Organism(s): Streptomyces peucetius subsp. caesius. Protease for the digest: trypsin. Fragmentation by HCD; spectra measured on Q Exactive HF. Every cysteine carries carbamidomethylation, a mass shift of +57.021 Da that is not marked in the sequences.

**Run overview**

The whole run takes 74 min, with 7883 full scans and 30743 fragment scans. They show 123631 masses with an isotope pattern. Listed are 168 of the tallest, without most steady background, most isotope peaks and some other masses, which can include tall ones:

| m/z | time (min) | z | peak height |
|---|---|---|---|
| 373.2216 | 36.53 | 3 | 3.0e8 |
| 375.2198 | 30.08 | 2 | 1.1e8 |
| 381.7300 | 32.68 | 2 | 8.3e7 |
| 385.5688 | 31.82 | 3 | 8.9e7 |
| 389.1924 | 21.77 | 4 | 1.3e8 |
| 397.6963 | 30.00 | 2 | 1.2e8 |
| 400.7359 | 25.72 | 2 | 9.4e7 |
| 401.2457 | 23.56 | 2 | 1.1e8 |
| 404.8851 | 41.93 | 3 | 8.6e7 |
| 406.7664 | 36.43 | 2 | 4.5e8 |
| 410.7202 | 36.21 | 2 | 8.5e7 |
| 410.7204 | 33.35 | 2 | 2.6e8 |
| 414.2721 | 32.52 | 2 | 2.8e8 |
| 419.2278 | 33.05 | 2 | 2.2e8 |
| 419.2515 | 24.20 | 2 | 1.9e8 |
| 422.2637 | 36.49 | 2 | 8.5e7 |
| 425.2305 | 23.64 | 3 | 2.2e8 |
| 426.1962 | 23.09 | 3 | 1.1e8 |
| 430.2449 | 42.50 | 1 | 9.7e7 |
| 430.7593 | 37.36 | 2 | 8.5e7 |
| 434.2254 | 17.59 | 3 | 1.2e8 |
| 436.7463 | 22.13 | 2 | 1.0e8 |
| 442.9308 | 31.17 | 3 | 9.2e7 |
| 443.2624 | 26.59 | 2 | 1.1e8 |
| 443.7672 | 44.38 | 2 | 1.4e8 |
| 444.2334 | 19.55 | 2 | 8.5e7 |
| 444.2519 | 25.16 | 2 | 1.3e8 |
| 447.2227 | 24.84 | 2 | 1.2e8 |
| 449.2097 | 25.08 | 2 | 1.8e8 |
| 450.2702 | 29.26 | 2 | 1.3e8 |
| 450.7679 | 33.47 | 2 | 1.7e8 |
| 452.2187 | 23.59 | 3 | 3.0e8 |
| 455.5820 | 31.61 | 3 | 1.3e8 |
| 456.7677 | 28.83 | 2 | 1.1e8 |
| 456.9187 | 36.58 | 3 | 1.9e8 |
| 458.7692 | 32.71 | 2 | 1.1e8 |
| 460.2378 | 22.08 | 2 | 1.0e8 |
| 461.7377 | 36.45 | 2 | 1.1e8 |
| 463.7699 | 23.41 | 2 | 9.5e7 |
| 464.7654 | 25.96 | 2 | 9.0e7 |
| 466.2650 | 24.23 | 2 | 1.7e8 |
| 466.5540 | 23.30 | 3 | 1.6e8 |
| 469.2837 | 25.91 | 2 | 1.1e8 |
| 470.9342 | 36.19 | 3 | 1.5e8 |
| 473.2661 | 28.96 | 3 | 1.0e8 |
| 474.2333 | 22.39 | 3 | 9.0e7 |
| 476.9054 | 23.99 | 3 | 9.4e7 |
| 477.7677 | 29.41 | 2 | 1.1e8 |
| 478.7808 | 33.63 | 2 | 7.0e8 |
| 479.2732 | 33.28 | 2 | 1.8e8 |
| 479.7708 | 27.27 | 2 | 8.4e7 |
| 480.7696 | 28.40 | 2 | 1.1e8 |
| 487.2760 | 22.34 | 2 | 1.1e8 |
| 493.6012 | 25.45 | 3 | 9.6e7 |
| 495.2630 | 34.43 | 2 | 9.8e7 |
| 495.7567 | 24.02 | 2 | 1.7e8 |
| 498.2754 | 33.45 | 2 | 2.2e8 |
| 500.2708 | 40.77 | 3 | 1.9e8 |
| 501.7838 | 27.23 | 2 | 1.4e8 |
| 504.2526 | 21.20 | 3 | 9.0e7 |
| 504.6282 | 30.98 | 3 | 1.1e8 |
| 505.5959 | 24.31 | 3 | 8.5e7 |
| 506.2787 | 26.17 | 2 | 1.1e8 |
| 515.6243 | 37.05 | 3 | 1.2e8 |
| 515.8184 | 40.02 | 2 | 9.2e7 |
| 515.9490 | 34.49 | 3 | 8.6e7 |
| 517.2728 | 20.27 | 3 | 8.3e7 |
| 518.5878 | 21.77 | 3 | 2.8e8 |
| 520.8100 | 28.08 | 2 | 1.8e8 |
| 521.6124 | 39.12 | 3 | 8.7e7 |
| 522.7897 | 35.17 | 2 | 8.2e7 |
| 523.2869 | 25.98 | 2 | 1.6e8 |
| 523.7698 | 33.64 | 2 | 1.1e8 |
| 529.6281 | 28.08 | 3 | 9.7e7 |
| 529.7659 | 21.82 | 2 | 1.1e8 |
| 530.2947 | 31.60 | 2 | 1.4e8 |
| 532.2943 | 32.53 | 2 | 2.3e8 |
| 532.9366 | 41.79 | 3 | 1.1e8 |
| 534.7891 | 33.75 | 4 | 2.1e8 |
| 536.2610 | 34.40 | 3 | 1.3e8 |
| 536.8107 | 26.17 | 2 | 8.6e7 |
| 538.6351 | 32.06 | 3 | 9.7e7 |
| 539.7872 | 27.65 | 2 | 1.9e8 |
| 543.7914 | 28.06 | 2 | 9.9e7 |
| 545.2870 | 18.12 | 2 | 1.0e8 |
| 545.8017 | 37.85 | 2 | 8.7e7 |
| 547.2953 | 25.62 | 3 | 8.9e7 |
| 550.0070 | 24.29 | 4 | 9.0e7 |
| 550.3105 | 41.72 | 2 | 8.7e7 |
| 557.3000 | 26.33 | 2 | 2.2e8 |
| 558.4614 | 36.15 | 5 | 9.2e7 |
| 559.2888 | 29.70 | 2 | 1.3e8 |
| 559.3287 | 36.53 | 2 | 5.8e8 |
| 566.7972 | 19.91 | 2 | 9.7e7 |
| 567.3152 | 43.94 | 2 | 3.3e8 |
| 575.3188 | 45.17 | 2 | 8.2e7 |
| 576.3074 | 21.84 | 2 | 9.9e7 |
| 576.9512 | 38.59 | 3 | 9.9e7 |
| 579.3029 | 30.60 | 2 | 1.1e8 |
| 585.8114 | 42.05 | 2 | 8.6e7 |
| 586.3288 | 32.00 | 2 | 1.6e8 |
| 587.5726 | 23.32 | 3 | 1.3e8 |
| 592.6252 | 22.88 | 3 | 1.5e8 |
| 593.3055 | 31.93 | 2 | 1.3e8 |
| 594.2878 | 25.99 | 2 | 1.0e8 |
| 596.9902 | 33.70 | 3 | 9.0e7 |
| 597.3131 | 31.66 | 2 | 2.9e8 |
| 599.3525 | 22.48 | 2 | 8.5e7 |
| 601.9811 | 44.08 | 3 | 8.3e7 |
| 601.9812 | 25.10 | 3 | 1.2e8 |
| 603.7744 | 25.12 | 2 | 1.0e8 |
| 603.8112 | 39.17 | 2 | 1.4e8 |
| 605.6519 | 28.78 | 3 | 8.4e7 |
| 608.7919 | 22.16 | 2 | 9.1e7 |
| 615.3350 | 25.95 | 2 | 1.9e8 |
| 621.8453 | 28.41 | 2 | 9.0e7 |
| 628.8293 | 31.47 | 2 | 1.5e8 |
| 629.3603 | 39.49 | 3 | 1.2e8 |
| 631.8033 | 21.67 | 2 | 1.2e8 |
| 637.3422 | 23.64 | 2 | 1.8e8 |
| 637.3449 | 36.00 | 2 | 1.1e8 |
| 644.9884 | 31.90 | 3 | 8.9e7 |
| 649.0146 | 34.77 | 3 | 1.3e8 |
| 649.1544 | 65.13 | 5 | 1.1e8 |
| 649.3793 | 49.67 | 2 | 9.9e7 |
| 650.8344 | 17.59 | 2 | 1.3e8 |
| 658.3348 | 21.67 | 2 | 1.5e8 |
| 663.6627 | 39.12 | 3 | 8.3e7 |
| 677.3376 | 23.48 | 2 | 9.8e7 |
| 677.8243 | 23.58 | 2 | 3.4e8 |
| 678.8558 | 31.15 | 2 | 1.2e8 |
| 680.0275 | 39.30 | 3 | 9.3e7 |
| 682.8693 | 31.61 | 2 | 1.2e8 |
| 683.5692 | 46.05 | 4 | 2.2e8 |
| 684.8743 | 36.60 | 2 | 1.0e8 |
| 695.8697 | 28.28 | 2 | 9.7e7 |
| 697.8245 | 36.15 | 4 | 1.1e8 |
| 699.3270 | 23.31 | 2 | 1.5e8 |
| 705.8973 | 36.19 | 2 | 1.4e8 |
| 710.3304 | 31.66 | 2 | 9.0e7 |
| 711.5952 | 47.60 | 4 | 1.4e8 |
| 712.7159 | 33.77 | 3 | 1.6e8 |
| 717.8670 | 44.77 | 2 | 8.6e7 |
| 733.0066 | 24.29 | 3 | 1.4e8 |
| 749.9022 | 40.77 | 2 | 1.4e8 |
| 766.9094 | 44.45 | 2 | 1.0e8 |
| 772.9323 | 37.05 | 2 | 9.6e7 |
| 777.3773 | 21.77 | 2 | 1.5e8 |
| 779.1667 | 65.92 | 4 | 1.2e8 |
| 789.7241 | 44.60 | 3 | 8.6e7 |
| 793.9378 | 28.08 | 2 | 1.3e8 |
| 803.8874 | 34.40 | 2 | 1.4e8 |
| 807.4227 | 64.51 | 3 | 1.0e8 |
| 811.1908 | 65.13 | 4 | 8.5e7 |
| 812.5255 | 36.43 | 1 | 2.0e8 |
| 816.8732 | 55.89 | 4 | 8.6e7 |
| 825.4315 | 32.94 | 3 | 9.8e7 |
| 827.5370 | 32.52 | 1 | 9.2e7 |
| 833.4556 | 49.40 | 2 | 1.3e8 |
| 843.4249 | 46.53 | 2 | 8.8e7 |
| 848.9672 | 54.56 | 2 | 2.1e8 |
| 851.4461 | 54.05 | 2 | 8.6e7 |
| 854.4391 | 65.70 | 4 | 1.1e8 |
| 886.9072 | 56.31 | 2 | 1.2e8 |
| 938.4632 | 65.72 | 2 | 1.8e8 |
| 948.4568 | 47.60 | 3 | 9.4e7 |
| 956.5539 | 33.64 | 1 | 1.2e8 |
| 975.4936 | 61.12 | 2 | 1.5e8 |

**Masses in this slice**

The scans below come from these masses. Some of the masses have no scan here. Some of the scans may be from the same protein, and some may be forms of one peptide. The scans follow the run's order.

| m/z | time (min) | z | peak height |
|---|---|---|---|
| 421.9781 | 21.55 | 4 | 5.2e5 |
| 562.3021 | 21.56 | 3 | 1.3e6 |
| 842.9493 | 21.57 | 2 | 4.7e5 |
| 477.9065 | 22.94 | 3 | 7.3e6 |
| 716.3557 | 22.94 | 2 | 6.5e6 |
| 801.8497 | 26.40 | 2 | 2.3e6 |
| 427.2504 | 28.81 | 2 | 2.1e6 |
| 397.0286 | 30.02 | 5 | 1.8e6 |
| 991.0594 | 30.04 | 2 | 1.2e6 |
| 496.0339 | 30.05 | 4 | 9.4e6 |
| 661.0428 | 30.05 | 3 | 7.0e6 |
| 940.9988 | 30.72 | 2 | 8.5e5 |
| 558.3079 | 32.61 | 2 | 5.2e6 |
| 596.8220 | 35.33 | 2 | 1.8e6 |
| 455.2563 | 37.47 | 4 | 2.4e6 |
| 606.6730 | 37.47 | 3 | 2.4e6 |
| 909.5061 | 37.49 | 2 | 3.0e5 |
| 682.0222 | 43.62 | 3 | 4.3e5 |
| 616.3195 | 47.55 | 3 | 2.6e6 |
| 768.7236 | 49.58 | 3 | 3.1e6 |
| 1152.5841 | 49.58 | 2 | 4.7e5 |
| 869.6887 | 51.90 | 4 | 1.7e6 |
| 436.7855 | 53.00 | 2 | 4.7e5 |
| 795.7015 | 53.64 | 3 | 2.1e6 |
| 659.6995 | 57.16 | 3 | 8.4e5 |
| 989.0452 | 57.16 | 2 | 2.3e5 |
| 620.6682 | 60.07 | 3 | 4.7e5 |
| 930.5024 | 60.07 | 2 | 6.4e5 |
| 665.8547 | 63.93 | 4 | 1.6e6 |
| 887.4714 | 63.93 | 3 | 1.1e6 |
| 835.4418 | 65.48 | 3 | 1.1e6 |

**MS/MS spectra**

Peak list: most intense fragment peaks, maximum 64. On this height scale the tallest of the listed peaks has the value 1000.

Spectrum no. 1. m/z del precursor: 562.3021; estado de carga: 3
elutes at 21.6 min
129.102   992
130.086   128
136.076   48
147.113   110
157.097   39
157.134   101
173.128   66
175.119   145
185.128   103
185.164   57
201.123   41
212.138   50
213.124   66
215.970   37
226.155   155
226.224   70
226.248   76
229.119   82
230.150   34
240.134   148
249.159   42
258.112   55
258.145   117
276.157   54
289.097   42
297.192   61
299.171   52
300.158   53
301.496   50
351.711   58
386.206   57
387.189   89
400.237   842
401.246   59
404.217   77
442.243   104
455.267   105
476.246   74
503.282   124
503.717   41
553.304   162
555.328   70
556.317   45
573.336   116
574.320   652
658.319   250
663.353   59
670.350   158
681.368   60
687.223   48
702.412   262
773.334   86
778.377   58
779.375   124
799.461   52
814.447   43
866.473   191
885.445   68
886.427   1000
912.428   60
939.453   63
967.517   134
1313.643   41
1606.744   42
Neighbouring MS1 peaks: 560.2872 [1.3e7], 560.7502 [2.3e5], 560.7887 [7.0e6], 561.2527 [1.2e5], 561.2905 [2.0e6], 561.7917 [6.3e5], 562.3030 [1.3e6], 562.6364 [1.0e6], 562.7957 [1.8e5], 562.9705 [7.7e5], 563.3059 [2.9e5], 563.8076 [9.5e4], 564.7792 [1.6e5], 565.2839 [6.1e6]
Rank 1: IDAVRN(+0.98)TDPKAVQEK - very high, 98%
Peak identities:
- 129.102: y(1)-H2O
- 130.086: y(1)-NH3
- 147.113: y(1)
- 201.123: a(2)
- 226.155: int(PK)
- 229.119: b(2)
- 258.145: y(2)-H2O
- 276.157: y(2)
- 297.192: int(PKA)
- 299.171: int(AVQ)
- 300.158: b(3)
- 351.711: y(6)^2+
- 386.206: b(7)^2+
- 387.189: y(3)-NH3
- 400.237: y(7)^2+
- 404.217: y(3)
- 442.243: int(DAVR)
- 503.282: y(4)
- 555.328: b(5)
- 556.317: y(5)-H2O
- 574.320: y(5)
- 670.350: b(6)
- 702.412: y(6)
- 799.461: y(7)
- 886.427: b(8)

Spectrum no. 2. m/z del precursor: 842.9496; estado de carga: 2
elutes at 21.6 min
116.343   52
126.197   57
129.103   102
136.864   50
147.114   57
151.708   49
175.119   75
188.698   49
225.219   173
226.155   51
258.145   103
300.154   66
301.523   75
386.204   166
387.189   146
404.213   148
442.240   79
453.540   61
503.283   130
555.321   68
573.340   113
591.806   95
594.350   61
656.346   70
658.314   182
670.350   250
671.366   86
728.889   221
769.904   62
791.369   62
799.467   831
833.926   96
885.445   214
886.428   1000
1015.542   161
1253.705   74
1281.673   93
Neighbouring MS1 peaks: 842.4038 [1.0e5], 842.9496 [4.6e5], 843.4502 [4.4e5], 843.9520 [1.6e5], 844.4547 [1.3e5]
The same neutral mass as scan 1, at another charge and at about the same time. The peaks in common include that scan's b(5), b(6), b(7)^2+, b(8), y(1), y(3), y(4) and y(7).
Rank 1: IDAVRN(+0.98)TDPKAVQEK - very high, 99%
Peak identities:
- 129.103: y(1)-H2O
- 147.114: y(1)
- 226.155: int(PK)
- 258.145: y(2)-H2O
- 300.154: b(3)
- 386.204: b(7)^2+
- 387.189: y(3)-NH3
- 404.213: y(3)
- 442.240: int(DAVR)
- 503.283: y(4)
- 555.321: b(5)
- 591.806: b(11)^2+
- 670.350: b(6)
- 728.889: y(13)^2+
- 799.467: y(7)
- 886.428: b(8)
- 1015.542: y(9)
- 1281.673: b(12)

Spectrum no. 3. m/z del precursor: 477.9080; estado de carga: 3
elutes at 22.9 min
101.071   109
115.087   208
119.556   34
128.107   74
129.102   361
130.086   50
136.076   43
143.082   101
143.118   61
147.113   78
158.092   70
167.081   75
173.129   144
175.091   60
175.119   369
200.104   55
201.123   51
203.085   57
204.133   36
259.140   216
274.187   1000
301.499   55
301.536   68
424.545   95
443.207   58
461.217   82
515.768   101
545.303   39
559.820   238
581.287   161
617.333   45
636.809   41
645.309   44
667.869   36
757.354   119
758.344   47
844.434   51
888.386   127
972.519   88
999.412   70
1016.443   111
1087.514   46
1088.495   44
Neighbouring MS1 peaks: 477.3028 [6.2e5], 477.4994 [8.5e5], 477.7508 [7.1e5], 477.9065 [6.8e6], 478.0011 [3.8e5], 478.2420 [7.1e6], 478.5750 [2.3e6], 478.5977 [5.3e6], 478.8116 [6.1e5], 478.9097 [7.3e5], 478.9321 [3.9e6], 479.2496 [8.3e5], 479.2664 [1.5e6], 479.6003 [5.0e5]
Rank 1: AAQMAEREGVDVR - very high, 99%
Peak identities:
- 101.071: Imm-Q
- 115.087: a(2)
- 143.082: b(2)
- 158.092: y(1)-NH3
- 175.091: int(MA-CO)
- 175.119: y(1)
- 200.104: int(AQ)
- 203.085: int(MA)
- 274.187: y(2)
- 515.768: y(9)^2+
- 545.303: y(5)
- 581.287: y(10)^2+
- 636.809: y(11)-NH3^2+
- 645.309: y(11)^2+

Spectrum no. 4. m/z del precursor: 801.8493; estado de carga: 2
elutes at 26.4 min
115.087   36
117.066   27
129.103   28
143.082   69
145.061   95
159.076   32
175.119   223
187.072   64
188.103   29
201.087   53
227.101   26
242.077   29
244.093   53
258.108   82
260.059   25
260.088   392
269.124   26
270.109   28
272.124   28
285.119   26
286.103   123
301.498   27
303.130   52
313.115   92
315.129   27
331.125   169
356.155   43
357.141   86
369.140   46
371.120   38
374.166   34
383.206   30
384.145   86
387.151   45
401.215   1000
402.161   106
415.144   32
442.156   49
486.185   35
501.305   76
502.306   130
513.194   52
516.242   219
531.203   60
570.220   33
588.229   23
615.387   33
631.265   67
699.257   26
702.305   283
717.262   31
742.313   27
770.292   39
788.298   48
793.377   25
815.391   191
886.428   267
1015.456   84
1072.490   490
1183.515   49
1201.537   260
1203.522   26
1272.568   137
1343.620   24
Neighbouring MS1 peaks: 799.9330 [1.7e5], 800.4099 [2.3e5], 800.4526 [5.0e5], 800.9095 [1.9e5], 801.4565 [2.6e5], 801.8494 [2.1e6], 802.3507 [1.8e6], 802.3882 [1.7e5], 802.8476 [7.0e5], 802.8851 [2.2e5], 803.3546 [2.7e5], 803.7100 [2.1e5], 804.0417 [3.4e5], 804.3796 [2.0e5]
Rank 1: SGDAAEGEAIADDPER - very high, 99%
Peak identities:
- 115.087: int(AA-CO)
- 117.066: a(2)
- 143.082: int(AA)
- 145.061: b(2)
- 159.076: int(DA-CO)
- 175.119: y(1)
- 187.072: int(DA)
- 201.087: int(AE)
- 227.101: int(PE)
- 242.077: b(3)-H2O
- 244.093: int(GDA)
- 258.108: int(DAA)
- 260.088: b(3)
- 272.124: int(AAE)
- 303.130: a(4)
- 313.115: b(4)-H2O
- 315.129: int(GDAA)
- 331.125: b(4)
- 374.166: a(5)
- 383.206: y(3)-H2O
- 387.151: int(DAAE)
- 401.215: y(3)
- 402.161: b(5)
- 513.194: b(6)-H2O
- 516.242: y(4)
- 531.203: b(6)
- 570.220: b(7)-H2O
- 588.229: b(7)
- 631.265: y(5)
- 699.257: b(8)-H2O
- 702.305: y(6)
- 717.262: b(8)
- 770.292: b(9)-H2O
- 788.298: b(9)
- 815.391: y(7)
- 886.428: y(8)
- 1015.456: y(9)
- 1072.490: y(10)
- 1183.515: y(11)-H2O
- 1201.537: y(11)
- 1272.568: y(12)
- 1343.620: y(13)

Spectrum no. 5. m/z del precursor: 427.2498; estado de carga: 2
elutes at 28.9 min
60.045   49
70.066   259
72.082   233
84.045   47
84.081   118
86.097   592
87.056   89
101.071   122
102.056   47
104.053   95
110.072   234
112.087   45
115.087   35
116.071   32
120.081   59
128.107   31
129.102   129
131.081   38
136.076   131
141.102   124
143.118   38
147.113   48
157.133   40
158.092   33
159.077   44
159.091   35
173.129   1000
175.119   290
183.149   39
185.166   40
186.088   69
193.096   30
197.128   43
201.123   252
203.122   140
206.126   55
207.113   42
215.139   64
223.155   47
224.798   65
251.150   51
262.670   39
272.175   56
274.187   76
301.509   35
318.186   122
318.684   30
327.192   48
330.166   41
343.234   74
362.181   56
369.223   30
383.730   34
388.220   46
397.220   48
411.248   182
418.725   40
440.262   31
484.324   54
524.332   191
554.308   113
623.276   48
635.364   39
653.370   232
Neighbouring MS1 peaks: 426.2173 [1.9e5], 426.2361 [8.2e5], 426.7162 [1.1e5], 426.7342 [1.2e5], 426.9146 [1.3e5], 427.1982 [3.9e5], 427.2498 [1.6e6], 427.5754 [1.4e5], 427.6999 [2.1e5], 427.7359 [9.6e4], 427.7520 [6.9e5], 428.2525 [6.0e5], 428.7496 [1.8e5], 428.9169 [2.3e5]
Rank 1: SLELHVR - very high, 99%
Peak identities:
- 60.045: a(1)
- 72.082: Imm-V
- 84.045: Imm-E-H2O
- 86.097: Imm-L/I
- 102.056: Imm-E
- 110.072: Imm-H
- 112.087: Imm-R-NH3
- 158.092: y(1)-NH3
- 173.129: a(2)
- 175.119: y(1)
- 201.123: b(2)
- 223.155: int(LH-CO)
- 251.150: int(LH)
- 262.670: y(4)^2+
- 274.187: y(2)
- 318.186: y(5)-H2O^2+
- 327.192: y(5)^2+
- 330.166: b(3)
- 383.730: y(6)^2+
- 411.248: y(3)
- 524.332: y(4)
- 635.364: y(5)-H2O
- 653.370: y(5)

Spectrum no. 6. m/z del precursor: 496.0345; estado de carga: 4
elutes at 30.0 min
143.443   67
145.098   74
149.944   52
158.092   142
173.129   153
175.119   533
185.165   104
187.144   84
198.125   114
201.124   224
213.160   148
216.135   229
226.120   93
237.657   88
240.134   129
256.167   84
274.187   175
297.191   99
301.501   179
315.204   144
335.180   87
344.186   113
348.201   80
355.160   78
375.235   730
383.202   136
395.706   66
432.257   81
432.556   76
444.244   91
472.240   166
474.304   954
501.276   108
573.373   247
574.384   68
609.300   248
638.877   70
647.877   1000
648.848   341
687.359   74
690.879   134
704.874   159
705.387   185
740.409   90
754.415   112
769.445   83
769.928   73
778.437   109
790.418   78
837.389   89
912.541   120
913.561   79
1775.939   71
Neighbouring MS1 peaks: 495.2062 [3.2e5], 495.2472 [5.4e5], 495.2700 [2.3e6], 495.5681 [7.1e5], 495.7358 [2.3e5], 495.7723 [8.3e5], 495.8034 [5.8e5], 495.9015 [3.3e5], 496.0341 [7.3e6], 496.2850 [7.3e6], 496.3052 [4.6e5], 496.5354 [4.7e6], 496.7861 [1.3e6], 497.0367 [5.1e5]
Rank 1: SKVEKDPERPEIVVTVR - very high, 99%
Protein: DNA-binding response regulator MtrA (mtrA, A0ABY6I871)
Peak identities:
- 158.092: y(1)-NH3
- 173.129: int(VT-CO)
- 175.119: y(1)
- 185.165: int(IV-CO)
- 198.125: b(2)-H2O
- 201.124: int(VT)
- 213.160: int(IV)
- 216.135: b(2)
- 237.657: y(4)^2+
- 274.187: y(2)
- 297.191: b(3)-H2O
- 315.204: b(3)
- 335.180: b(6)-H2O^2+
- 344.186: b(6)^2+
- 375.235: y(3)
- 383.202: int(PER)
- 432.257: y(11)^3+
- 432.556: b(11)^3+
- 444.244: b(4)
- 472.240: int(VEKD)
- 474.304: y(4)
- 573.373: y(5)
- 609.300: int(PERPE)
- 638.877: y(11)-H2O^2+
- 647.877: y(11)^2+
- 687.359: b(6)
- 704.874: b(12)^2+
- 705.387: y(12)^2+
- 754.415: b(13)^2+
- 769.445: y(13)^2+
- 912.541: y(8)

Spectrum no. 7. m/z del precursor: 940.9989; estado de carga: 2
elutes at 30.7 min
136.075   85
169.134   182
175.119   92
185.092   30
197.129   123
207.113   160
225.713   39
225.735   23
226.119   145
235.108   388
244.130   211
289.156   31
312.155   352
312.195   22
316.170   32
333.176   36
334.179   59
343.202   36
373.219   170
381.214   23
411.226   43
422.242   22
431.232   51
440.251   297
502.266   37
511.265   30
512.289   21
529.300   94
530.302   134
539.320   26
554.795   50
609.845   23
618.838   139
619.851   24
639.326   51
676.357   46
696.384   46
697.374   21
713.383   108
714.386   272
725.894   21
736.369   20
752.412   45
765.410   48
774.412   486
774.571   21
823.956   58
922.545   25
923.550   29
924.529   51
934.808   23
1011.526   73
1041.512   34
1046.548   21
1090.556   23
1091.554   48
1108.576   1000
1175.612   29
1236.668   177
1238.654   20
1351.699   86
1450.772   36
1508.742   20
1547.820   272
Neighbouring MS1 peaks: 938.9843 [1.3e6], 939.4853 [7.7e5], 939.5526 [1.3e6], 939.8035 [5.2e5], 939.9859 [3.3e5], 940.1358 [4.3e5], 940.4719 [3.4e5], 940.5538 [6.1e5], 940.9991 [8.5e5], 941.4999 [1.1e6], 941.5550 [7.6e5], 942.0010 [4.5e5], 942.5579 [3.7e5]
Rank 1: no confident match

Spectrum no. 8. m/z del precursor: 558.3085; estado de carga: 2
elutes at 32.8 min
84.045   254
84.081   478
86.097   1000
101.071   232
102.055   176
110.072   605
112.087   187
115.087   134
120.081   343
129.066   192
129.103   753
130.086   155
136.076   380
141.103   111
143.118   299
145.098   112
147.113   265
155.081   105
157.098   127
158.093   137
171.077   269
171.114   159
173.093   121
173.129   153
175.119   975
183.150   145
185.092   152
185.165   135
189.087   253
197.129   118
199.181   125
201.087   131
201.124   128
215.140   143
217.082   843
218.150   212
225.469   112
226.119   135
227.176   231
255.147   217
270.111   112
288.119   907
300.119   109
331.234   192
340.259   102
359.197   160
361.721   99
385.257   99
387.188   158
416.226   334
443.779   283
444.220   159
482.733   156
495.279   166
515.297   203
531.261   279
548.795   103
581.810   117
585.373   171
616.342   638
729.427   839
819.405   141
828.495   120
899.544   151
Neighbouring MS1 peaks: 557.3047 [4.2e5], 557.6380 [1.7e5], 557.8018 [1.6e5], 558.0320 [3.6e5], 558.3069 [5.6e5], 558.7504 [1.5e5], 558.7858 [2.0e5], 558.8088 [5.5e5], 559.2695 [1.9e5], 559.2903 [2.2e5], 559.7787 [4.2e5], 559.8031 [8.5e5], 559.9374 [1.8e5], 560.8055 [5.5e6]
Rank 1: TDAVLTVGSPR - very high, 99%
Peak identities:
- 86.097: Imm-L/I
- 112.087: Imm-R-NH3
- 129.103: int(VG-CO)
- 143.118: int(AV-CO)
- 157.098: int(VG)
- 158.093: y(1)-NH3
- 171.114: int(AV)
- 173.129: int(TV-CO)
- 175.119: y(1)
- 185.092: int(SP)
- 189.087: a(2)
- 197.129: int(LT-H2O)
- 201.124: int(TV)
- 215.140: int(LT)
- 217.082: b(2)
- 255.147: y(2)-NH3
- 270.111: b(3)-H2O
- 288.119: b(3)
- 387.188: b(4)
- 416.226: y(4)
- 515.297: y(5)
- 616.342: y(6)
- 729.427: y(7)
- 828.495: y(8)

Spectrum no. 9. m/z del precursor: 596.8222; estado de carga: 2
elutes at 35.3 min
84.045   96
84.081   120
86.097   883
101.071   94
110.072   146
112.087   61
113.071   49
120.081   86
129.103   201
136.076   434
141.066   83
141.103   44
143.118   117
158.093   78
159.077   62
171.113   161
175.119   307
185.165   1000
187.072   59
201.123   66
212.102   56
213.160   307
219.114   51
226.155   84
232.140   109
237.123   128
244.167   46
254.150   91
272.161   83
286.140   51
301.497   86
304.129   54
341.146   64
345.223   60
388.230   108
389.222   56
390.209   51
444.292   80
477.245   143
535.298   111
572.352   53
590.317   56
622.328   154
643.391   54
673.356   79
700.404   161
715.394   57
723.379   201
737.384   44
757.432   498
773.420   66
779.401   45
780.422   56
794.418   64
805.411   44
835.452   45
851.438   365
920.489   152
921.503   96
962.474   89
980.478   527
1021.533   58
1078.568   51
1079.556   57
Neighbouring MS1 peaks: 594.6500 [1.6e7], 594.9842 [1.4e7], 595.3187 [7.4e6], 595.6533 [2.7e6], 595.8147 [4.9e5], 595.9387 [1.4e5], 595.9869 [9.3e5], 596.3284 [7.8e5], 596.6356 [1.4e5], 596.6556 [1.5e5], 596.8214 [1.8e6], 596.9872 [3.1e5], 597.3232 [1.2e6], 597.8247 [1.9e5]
Rank 1: LVEGATSFGGVR - very high, 99%
Peak identities:
- 84.045: Imm-E-H2O
- 86.097: Imm-L/I
- 112.087: Imm-R-NH3
- 120.081: Imm-F
- 158.093: y(1)-NH3
- 159.077: int(EG-CO)
- 175.119: y(1)
- 185.165: a(2)
- 187.072: int(EG)
- 213.160: b(2)
- 286.140: int(VEG)
- 388.230: y(4)
- 535.298: y(5)
- 622.328: y(6)
- 723.379: y(7)
- 794.418: y(8)
- 805.411: b(8)
- 851.438: y(9)
- 962.474: y(10)-H2O
- 980.478: y(10)
- 1079.556: y(11)

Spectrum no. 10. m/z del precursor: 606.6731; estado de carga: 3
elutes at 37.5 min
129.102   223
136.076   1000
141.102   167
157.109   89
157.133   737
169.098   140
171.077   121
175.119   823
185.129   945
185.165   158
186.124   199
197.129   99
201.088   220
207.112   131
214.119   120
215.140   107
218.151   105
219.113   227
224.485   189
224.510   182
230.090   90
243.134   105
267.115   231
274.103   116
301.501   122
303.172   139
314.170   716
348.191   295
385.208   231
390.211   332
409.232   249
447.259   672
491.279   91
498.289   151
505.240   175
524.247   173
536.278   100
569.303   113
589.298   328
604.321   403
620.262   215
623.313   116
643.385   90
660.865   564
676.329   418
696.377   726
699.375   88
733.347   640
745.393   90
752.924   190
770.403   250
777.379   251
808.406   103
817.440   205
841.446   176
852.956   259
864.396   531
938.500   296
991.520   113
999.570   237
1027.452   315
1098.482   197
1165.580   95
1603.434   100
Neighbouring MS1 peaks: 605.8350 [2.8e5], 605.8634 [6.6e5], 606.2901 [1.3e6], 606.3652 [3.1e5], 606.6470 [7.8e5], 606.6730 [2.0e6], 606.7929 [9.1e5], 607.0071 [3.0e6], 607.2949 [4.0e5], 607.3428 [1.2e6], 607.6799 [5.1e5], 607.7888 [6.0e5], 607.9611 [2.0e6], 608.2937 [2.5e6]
Rank 1: IAELAIAQDGGTLRPHR - very high, 99%
Peak identities:
- 157.109: y(1)-H2O
- 157.133: a(2)
- 175.119: y(1)
- 185.129: b(2)
- 197.129: int(TL-H2O)
- 201.088: int(AE)
- 215.140: int(TL)
- 243.134: int(EL)
- 314.170: b(3)
- 385.208: int(AELA)
- 409.232: y(3)
- 447.259: y(8)^2+
- 498.289: b(5)
- 604.321: y(11)^2+
- 660.865: y(12)^2+
- 696.377: y(13)^2+
- 745.393: b(15)-NH3^2+
- 752.924: y(14)^2+
- 817.440: y(15)^2+
- 852.956: y(16)^2+
- 991.520: y(9)-NH3
Probably co-isolated: IAYMLDDSGAR, 2+, precursor 606.29. Ions: b(3) 348.191, y(4) 390.211, y(5) 505.240, y(6) 620.262, y(7) 733.347, y(9) 1027.452

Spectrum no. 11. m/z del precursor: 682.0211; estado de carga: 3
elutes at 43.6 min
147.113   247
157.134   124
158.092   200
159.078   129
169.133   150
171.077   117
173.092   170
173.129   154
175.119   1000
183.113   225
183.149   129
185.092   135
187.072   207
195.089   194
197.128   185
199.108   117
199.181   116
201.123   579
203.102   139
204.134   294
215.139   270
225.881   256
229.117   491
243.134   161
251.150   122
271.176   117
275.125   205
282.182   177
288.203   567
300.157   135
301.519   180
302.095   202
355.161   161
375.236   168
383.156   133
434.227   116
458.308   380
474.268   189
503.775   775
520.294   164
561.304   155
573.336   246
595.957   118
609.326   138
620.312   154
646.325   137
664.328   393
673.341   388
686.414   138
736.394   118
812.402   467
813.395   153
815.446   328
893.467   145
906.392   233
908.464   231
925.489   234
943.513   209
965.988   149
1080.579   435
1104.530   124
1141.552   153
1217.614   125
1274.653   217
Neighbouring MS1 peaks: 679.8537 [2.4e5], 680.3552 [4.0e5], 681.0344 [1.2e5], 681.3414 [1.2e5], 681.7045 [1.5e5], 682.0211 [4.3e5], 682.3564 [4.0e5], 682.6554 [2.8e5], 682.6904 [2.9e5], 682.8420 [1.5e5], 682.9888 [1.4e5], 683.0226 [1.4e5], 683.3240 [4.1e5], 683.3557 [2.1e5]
Rank 1: IDADLELGHHQELVGELR - very high, 99%
Peak identities:
- 158.092: y(1)-NH3
- 175.119: y(1)
- 201.123: a(2)
- 229.117: b(2)
- 271.176: y(2)-NH3
- 288.203: y(2)
- 300.157: b(3)
- 474.268: y(4)
- 573.336: y(5)
- 609.326: y(10)^2+
- 686.414: y(6)
- 815.446: y(7)
- 908.464: y(16)^2+
- 943.513: y(8)
- 965.988: y(17)^2+
- 1080.579: y(9)
- 1274.653: y(11)

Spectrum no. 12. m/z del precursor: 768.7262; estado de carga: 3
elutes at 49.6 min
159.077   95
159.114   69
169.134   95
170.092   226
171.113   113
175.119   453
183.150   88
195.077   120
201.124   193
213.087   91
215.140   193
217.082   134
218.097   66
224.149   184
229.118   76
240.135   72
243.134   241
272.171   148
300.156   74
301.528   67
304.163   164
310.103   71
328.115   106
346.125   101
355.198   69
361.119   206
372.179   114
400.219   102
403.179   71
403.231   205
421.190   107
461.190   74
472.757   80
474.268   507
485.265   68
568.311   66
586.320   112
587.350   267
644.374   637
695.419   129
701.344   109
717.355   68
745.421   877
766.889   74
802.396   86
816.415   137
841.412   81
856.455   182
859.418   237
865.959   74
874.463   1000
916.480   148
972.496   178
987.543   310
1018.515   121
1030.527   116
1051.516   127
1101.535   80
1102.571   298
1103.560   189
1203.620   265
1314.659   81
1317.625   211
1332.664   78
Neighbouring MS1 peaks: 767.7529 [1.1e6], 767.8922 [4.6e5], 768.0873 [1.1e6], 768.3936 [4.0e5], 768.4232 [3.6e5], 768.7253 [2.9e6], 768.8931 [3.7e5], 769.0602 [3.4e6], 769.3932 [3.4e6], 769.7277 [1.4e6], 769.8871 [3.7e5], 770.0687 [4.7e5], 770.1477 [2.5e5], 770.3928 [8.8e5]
Rank 1: AAKESIDVGLETDIDTGLAVER picked at isotope +2 - high, 90%
Peak identities:
- 175.119: y(1)
- 300.156: int(GLE)
- 304.163: y(2)
- 328.115: int(ETD-H2O)
- 346.125: int(ETD)
- 400.219: b(4)
- 403.231: y(3)
- 474.268: y(4)
- 587.350: y(5)
- 644.374: y(6)
- 745.421: y(7)

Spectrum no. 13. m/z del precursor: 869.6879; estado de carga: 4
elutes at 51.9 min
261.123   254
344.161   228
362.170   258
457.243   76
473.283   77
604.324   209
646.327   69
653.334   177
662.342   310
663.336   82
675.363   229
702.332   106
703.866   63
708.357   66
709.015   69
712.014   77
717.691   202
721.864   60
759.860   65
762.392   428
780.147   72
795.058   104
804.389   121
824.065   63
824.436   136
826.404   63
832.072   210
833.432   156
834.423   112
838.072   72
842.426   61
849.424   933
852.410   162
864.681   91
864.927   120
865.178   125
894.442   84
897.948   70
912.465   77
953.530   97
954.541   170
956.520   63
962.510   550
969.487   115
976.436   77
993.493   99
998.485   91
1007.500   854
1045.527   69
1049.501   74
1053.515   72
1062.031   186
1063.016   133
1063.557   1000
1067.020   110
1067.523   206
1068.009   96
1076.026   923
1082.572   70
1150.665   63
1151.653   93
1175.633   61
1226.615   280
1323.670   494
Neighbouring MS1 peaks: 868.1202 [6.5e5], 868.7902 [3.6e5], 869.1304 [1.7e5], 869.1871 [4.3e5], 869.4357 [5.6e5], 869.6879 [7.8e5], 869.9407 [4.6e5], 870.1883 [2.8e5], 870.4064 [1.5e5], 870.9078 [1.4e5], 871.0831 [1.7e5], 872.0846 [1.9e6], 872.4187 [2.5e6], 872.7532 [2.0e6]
Rank 1: EIDQEVFDRRTEVLGPEHPYTLSSAMNLAR picked at isotope +2 - high, 90%
Peak identities:
- 261.123: int(PY)
- 362.170: int(VFD)
- 473.283: y(4)
- 604.324: y(5)
- 653.334: y(12)-H2O^2+
- 662.342: y(12)^2+
- 675.363: y(6)
- 717.691: b(18)^3+
- 721.864: y(13)-H2O^2+
- 759.860: b(12)^2+
- 762.392: y(7)
- 804.389: b(20)^3+
- 833.432: y(22)^3+
- 838.072: b(21)^3+
- 849.424: y(8)
- 864.681: precursor-H2O^4+
- 864.927: precursor-NH3^4+
- 865.178: precursor-NH3^4+ M+1
- 894.442: b(15)^2+
- 962.510: y(9)
- 969.487: y(18)-H2O^2+
- 976.436: b(8)
- 998.485: b(17)-H2O^2+
- 1007.500: b(17)^2+
- 1045.527: y(10)-H2O
- 1063.557: y(10)
- 1067.020: b(18)-H2O^2+
- 1067.523: b(18)-NH3^2+
- 1076.026: b(18)^2+
- 1226.615: y(11)
- 1323.670: y(12)

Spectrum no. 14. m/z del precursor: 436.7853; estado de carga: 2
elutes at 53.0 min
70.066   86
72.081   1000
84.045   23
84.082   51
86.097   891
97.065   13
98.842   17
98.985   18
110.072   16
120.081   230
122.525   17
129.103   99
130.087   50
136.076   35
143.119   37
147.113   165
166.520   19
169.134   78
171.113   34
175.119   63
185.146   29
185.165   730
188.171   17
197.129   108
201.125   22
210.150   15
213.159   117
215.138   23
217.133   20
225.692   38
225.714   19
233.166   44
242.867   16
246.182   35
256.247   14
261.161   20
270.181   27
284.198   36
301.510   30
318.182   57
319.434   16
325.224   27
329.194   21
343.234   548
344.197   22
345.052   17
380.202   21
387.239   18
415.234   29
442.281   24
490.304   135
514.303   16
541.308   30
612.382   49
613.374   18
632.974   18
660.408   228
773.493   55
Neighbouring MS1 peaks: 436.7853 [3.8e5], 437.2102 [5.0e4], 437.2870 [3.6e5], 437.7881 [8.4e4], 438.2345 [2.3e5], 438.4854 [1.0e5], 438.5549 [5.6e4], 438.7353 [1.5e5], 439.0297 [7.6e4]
Rank 1: VLGLFPVK - very high, 99%
Peak identities:
- 70.066: Imm-P
- 72.081: Imm-V
- 84.082: Imm-K-NH3
- 86.097: Imm-L/I
- 120.081: Imm-F
- 129.103: y(1)-H2O
- 130.087: y(1)-NH3
- 143.119: int(LG-CO)
- 147.113: y(1)
- 169.134: int(PV-CO)
- 171.113: int(LG)
- 185.165: a(2)
- 197.129: int(PV)
- 213.159: b(2)
- 233.166: int(LF-CO)
- 246.182: y(2)
- 261.161: int(LF)
- 270.181: b(3)
- 284.198: int(LGL)
- 318.182: int(GLF)
- 325.224: y(3)-H2O
- 343.234: y(3)
- 344.197: int(FPV)
- 415.234: int(GLFP)
- 490.304: y(4)
- 660.408: y(6)
- 773.493: y(7)

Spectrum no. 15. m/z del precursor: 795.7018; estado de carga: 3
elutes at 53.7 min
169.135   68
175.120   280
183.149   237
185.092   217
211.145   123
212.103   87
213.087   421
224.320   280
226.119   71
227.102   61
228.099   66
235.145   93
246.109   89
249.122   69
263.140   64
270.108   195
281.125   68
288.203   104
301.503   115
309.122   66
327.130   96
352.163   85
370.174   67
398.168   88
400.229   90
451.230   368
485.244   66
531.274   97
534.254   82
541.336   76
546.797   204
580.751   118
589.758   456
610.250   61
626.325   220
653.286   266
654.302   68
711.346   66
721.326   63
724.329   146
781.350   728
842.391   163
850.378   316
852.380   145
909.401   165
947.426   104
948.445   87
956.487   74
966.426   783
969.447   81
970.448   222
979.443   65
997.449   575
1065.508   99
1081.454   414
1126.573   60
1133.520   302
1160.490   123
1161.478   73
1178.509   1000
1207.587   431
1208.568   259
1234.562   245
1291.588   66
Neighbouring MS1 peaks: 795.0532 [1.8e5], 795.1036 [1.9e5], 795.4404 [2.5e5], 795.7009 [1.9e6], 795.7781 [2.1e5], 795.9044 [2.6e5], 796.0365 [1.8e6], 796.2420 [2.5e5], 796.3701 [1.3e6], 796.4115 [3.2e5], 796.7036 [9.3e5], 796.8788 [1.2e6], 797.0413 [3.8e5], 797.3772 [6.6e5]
Rank 1: KMGAFGEEFPLPDGGAGASDFER - very high, 99%
Peak identities:
- 175.120: y(1)
- 183.149: int(PL-CO)
- 185.092: int(PD-CO)
- 211.145: int(PL)
- 213.087: int(PD)
- 226.119: y(3)^2+
- 270.108: int(PDG)
- 327.130: int(PDGG)
- 352.163: b(7)-H2O^2+
- 398.168: int(PDGGA)
- 451.230: y(3)
- 580.751: y(12)-H2O^2+
- 589.758: y(12)^2+
- 653.286: y(5)
- 721.326: b(7)
- 724.329: y(6)
- 781.350: y(7)
- 850.378: b(8)
- 852.380: y(8)
- 909.401: y(9)
- 966.426: y(10)
- 969.447: a(9)
- 979.443: b(9)-H2O
- 997.449: b(9)
- 1081.454: y(11)
- 1160.490: y(12)-H2O
- 1161.478: y(12)-NH3
- 1178.509: y(12)
- 1207.587: b(11)
- 1291.588: y(13)

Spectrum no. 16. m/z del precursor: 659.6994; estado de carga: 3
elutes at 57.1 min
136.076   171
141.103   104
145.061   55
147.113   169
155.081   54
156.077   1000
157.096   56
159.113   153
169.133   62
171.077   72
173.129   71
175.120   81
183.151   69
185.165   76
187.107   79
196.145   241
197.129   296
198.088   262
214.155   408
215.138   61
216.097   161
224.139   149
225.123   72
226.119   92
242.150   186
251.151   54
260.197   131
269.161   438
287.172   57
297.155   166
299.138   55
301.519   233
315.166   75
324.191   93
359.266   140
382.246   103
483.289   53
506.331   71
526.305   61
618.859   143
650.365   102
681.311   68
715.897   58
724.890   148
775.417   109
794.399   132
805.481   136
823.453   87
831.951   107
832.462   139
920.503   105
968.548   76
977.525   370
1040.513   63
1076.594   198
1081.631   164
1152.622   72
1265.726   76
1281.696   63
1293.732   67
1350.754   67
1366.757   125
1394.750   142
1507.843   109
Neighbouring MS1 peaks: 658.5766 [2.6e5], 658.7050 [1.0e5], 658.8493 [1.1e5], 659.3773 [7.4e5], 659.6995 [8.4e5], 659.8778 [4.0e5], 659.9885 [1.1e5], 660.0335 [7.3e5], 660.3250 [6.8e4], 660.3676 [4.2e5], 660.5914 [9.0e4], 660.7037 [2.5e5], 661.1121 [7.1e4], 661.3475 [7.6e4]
Rank 1: AGSVLTPDLRAELQGSLLH - very high, 99%
Protein: a variant or close relative of Roadblock/LC7 domain-containing protein (OGH68_26220, A0ABY6IIF8)
Peak identities:
- 156.077: y(1)
- 198.088: b(3)-H2O
- 216.097: b(3)
- 251.151: y(2)-H2O
- 269.161: y(2)
- 287.172: a(4)
- 297.155: b(4)-H2O
- 315.166: b(4)
- 382.246: y(3)
- 526.305: y(5)
- 618.859: y(11)^2+
- 715.897: y(13)-H2O^2+
- 724.890: y(13)^2+
- 775.417: y(14)^2+
- 823.453: y(15)-NH3^2+
- 831.951: y(15)^2+
Probably co-isolated: QLVGDGELFVLK, 2+, precursor 659.38. Ions: y(1) 147.113, b(2) 242.150, y(2) 260.197, y(3) 359.266, y(4) 506.331, y(7) 805.481, y(8) 920.503, y(9) 977.525, y(10) 1076.594

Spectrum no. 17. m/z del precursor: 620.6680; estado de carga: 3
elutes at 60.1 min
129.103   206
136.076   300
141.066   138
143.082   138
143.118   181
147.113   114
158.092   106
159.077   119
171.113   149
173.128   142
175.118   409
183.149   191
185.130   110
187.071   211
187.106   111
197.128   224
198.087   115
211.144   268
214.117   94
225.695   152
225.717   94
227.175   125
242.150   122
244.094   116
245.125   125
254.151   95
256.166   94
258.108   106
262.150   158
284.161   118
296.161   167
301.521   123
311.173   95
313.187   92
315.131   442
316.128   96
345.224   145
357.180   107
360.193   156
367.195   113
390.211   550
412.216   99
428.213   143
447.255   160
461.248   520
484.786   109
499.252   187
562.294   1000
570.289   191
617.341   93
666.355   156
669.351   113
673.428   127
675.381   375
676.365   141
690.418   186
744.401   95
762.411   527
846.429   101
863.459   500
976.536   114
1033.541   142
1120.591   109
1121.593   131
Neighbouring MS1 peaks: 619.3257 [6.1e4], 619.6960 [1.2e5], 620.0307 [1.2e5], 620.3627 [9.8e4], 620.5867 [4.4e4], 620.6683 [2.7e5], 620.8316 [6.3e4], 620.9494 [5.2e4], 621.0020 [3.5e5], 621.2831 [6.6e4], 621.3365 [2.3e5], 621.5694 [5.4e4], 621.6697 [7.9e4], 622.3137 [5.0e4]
Rank 1: ADQLAAVASGLTSLTAGASR - very high, 99%
Protein: Roadblock/LC7 domain-containing protein (OGH68_26220, A0ABY6IIF8)
Peak identities:
- 143.082: int(AA)
- 143.118: int(AV-CO)
- 158.092: y(1)-NH3
- 159.077: a(2)
- 171.113: int(AV)
- 175.118: y(1)
- 185.130: int(LA)
- 187.071: b(2)
- 242.150: int(QL)
- 244.094: int(DQ)
- 245.125: y(2)-NH3
- 256.166: int(LAA)
- 262.150: y(2)
- 313.187: int(QLA)
- 315.131: b(3)
- 390.211: y(4)
- 428.213: b(4)
- 461.248: y(5)
- 499.252: b(5)
- 562.294: y(6)
- 570.289: b(6)
- 669.351: b(7)
- 675.381: y(7)
- 744.401: y(8)-H2O
- 762.411: y(8)
- 846.429: y(9)-NH3
- 863.459: y(9)
- 976.536: y(10)
- 1120.591: y(12)
- 1121.593: y(12) M+1

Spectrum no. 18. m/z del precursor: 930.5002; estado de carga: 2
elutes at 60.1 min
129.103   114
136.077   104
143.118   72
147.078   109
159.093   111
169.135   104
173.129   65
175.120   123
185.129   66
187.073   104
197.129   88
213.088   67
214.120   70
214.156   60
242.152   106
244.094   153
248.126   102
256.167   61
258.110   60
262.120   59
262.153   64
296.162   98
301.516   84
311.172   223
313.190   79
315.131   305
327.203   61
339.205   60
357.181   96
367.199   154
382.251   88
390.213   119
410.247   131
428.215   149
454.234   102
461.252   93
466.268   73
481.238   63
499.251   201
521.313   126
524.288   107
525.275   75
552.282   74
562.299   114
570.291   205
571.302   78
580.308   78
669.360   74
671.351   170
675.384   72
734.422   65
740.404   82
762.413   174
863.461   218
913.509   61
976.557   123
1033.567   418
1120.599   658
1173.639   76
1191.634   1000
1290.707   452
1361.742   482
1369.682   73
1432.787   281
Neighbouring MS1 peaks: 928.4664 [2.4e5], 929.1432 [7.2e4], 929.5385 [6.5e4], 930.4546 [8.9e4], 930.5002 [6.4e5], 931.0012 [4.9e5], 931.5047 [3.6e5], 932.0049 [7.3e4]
Same neutral mass as scan 17, in a different charge state and at about the same time. The peaks in common include that scan's y(4), y(5), y(6), y(7), y(8), y(9), y(10) and y(12).
Rank 1: ADQLAAVASGLTSLTAGASR - very high, 99%
Protein: Roadblock/LC7 domain-containing protein (OGH68_26220, A0ABY6IIF8)
Peak identities:
- 175.120: y(1)
- 185.129: int(LA)
- 187.073: b(2)
- 214.156: int(QL-CO)
- 242.152: int(QL)
- 244.094: int(DQ)
- 256.167: int(LAA)
- 262.153: y(2)
- 313.190: int(QLA)
- 315.131: b(3)
- 357.181: int(DQL)
- 390.213: y(4)
- 428.215: b(4)
- 461.252: y(5)
- 481.238: b(5)-H2O
- 499.251: b(5)
- 552.282: b(6)-H2O
- 562.299: y(6)
- 570.291: b(6)
- 669.360: b(7)
- 675.384: y(7)
- 740.404: b(8)
- 762.413: y(8)
- 863.461: y(9)
- 976.557: y(10)
- 1033.567: y(11)
- 1120.599: y(12)
- 1173.639: y(13)-H2O
- 1191.634: y(13)
- 1290.707: y(14)
- 1361.742: y(15)
- 1432.787: y(16)

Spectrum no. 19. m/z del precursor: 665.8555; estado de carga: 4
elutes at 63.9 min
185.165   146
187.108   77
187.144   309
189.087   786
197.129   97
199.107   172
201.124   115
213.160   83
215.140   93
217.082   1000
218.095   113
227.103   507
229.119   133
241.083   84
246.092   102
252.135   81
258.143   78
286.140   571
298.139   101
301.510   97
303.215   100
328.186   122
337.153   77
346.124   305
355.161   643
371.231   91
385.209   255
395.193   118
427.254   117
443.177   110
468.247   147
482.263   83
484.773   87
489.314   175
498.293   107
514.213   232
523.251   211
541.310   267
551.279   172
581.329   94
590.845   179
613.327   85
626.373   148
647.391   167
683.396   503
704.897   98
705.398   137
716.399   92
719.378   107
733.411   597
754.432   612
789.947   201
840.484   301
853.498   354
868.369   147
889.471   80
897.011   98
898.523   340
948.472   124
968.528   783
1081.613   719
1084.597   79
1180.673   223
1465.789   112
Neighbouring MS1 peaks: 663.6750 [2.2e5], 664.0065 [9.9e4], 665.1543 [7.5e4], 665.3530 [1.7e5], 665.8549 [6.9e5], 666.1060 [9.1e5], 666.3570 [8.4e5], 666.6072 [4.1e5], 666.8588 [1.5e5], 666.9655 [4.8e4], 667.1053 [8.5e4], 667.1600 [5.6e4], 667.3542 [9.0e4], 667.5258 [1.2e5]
Rank 1: SEEPAPEQLTIGDLVIDVAGHSVKR - very high, 99%
Protein: DNA-binding response regulator MtrA (mtrA, A0ABY6I871)
Peak identities:
- 185.165: int(LV-CO)
- 187.108: int(SV)
- 187.144: int(LT-CO)
- 189.087: a(2)
- 197.129: int(LT-H2O)
- 199.107: int(EP-CO)
- 201.124: int(DL-CO)
- 213.160: int(LV)
- 215.140: int(LT)
- 217.082: b(2)
- 227.103: int(EP)
- 229.119: int(DL)
- 286.140: int(IGD)
- 298.139: int(EPA)
- 303.215: y(2)
- 328.186: int(DLV)
- 337.153: int(PEQ-H2O)
- 346.124: b(3)
- 355.161: int(PEQ)
- 385.209: int(GDLV)
- 395.193: int(EPAP)
- 427.254: y(8)^2+
- 443.177: b(4)
- 468.247: int(PEQL)
- 484.773: y(9)^2+
- 489.314: y(4)
- 514.213: b(5)
- 523.251: int(PAPEQ)
- 541.310: y(10)^2+
- 590.845: y(11)^2+
- 626.373: y(5)
- 647.391: y(12)^2+
- 683.396: y(6)
- 704.897: y(13)^2+
- 705.398: y(13)^2+ M+1
- 716.399: y(20)^3+
- 733.411: y(14)^2+
- 754.432: y(7)
- 789.947: y(15)^2+
- 840.484: y(16)^2+
- 853.498: y(8)
- 868.369: b(8)
- 897.011: y(17)^2+
- 968.528: y(9)
- 1081.613: y(10)
- 1180.673: y(11)

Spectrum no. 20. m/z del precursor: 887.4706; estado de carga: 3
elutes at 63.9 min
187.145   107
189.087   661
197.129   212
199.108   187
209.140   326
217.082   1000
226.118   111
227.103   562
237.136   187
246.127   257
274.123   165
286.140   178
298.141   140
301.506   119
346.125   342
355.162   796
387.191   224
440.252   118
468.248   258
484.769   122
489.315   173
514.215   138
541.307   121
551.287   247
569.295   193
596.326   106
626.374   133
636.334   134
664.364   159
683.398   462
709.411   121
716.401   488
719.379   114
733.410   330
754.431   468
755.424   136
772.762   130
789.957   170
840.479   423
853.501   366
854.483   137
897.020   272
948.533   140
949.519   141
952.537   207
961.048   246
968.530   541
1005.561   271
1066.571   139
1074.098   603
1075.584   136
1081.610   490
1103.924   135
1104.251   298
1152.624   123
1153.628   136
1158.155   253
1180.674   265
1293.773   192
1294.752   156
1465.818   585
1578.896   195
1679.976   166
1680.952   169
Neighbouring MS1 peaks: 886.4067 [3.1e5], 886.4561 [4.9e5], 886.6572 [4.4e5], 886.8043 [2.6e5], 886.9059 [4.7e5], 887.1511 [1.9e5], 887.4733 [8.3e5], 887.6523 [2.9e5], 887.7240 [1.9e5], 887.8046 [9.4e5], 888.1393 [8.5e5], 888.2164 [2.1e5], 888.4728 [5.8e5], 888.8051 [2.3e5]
The same neutral mass as scan 19, in a different charge state and at about the same time. Shared peaks include scan 19's y(9)^2+, y(10), y(10)^2+, y(11), y(14)^2+, y(15)^2+, y(16)^2+ and y(17)^2+.
Rank 1: SEEPAPEQLTIGDLVIDVAGHSVKR - very high, 99%
Protein: DNA-binding response regulator MtrA (mtrA, A0ABY6I871)
Peak identities:
- 189.087: a(2)
- 199.108: int(EP-CO)
- 217.082: b(2)
- 227.103: int(EP)
- 286.140: int(IGD)
- 298.141: int(EPA)
- 346.125: b(3)
- 355.162: int(PEQ)
- 387.191: int(TIGD)
- 468.248: int(PEQL)
- 484.769: y(9)^2+
- 489.315: y(4)
- 514.215: b(5)
- 541.307: y(10)^2+
- 569.295: int(PEQLT)
- 626.374: y(5)
- 636.334: int(PAPEQL)
- 683.398: y(6)
- 733.410: y(14)^2+
- 754.431: y(7)
- 789.957: y(15)^2+
- 840.479: y(16)^2+
- 853.501: y(8)
- 897.020: y(17)^2+
- 952.537: y(18)-NH3^2+
- 961.048: y(18)^2+
- 968.530: y(9)
- 1074.098: y(20)^2+
- 1081.610: y(10)
- 1158.155: y(22)^2+
- 1180.674: y(11)
- 1293.773: y(12)
- 1465.818: y(14)
- 1578.896: y(15)

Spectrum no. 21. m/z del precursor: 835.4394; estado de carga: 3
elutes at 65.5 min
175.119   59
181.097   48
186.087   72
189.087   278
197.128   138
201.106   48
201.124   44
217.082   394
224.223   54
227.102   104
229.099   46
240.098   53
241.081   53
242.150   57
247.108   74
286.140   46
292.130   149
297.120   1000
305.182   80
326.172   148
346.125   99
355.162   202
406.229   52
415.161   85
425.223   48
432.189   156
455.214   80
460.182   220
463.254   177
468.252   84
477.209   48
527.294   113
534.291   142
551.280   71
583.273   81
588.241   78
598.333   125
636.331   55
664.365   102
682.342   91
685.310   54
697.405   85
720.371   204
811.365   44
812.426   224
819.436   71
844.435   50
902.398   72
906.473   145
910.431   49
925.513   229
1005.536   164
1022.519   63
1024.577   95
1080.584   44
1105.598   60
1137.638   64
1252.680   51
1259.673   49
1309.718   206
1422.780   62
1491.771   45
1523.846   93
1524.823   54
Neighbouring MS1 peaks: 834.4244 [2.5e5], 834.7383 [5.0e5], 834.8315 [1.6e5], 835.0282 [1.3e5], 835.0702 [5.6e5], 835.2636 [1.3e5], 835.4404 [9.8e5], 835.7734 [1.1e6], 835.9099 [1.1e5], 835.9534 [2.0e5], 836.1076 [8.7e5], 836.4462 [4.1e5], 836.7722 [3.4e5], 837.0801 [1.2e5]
Compared with scan 20, the neutral mass is about 156.09 Da lighter. The peaks in common include that scan's b(2) and b(3). Moved by the same mass: that scan's y(6) to 527.294 (y(5) here), y(7) to 598.333 (y(6) here), y(8) to 697.405 (y(7) here), y(9) to 812.426 (y(8) here), y(10) to 925.513 (y(9) here).
Rank 1: SEEPAPEQLTIGDLVIDVAGHSVK - very high, 99%
Protein: DNA-binding response regulator MtrA (mtrA, A0ABY6I871)
Peak identities:
- 189.087: a(2)
- 217.082: b(2)
- 286.140: int(IGD)
- 346.125: b(3)
- 355.162: int(PEQ)
- 463.254: y(9)^2+
- 527.294: y(5)
- 598.333: y(6)
- 697.405: y(7)
- 812.426: y(8)
- 925.513: y(9)
- 1024.577: y(10)
- 1252.680: y(12)
- 1309.718: y(13)
- 1422.780: y(14)
- 1523.846: y(15)

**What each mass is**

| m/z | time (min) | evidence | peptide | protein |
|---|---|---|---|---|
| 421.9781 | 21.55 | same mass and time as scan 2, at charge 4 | IDAVRN(+0.98)TDPKAVQEK | - |
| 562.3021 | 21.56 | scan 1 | IDAVRN(+0.98)TDPKAVQEK | - |
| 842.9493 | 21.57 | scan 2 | IDAVRN(+0.98)TDPKAVQEK | - |
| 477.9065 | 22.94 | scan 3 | AAQMAEREGVDVR | - |
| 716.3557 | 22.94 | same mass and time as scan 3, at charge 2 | AAQMAEREGVDVR | - |
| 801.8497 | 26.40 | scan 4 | SGDAAEGEAIADDPER | - |
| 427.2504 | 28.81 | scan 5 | SLELHVR | - |
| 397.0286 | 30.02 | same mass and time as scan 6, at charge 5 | SKVEKDPERPEIVVTVR | mtrA |
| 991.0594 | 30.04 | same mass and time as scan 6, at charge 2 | SKVEKDPERPEIVVTVR | mtrA |
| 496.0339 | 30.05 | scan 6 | SKVEKDPERPEIVVTVR | mtrA |
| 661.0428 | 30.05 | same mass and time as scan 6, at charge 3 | SKVEKDPERPEIVVTVR | mtrA |
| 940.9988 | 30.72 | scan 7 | not assigned | - |
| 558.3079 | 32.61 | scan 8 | TDAVLTVGSPR | - |
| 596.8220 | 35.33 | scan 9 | LVEGATSFGGVR | - |
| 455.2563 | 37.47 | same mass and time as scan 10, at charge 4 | IAELAIAQDGGTLRPHR | - |
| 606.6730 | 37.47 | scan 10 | IAELAIAQDGGTLRPHR | - |
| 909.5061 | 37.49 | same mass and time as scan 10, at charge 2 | IAELAIAQDGGTLRPHR | - |
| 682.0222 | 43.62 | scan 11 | IDADLELGHHQELVGELR | - |
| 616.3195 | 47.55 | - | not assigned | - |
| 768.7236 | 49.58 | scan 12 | AAKESIDVGLETDIDTGLAVER picked at isotope +2 | - |
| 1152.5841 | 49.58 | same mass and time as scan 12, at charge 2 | AAKESIDVGLETDIDTGLAVER picked at isotope +2 | - |
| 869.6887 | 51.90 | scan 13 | EIDQEVFDRRTEVLGPEHPYTLSSAMNLAR picked at isotope +2 | - |
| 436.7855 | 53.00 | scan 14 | VLGLFPVK | - |
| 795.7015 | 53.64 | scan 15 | KMGAFGEEFPLPDGGAGASDFER | - |
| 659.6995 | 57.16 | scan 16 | AGSVLTPDLRAELQGSLLH | a variant or close relative of Roadblock/LC7 domain-containing protein (A0ABY6IIF8) |
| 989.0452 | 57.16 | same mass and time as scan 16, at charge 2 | AGSVLTPDLRAELQGSLLH | a variant or close relative of Roadblock/LC7 domain-containing protein (A0ABY6IIF8) |
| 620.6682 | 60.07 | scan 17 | ADQLAAVASGLTSLTAGASR | Roadblock/LC7 domain-containing protein (A0ABY6IIF8) |
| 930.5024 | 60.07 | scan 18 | ADQLAAVASGLTSLTAGASR | Roadblock/LC7 domain-containing protein (A0ABY6IIF8) |
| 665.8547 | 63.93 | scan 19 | SEEPAPEQLTIGDLVIDVAGHSVKR | mtrA |
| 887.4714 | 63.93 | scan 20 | SEEPAPEQLTIGDLVIDVAGHSVKR | mtrA |
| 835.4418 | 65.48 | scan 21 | SEEPAPEQLTIGDLVIDVAGHSVK | mtrA |

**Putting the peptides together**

- Scans 6, 19, 20 and 21: 3 peptides of DNA-binding response regulator MtrA (mtrA, A0ABY6I871). These scans cover residues 120-144 and 200-216 of its 225 residues.
- Scans 16, 17 and 18: 2 peptides of Roadblock/LC7 domain-containing protein (OGH68_26220, A0ABY6IIF8) or of its close relatives.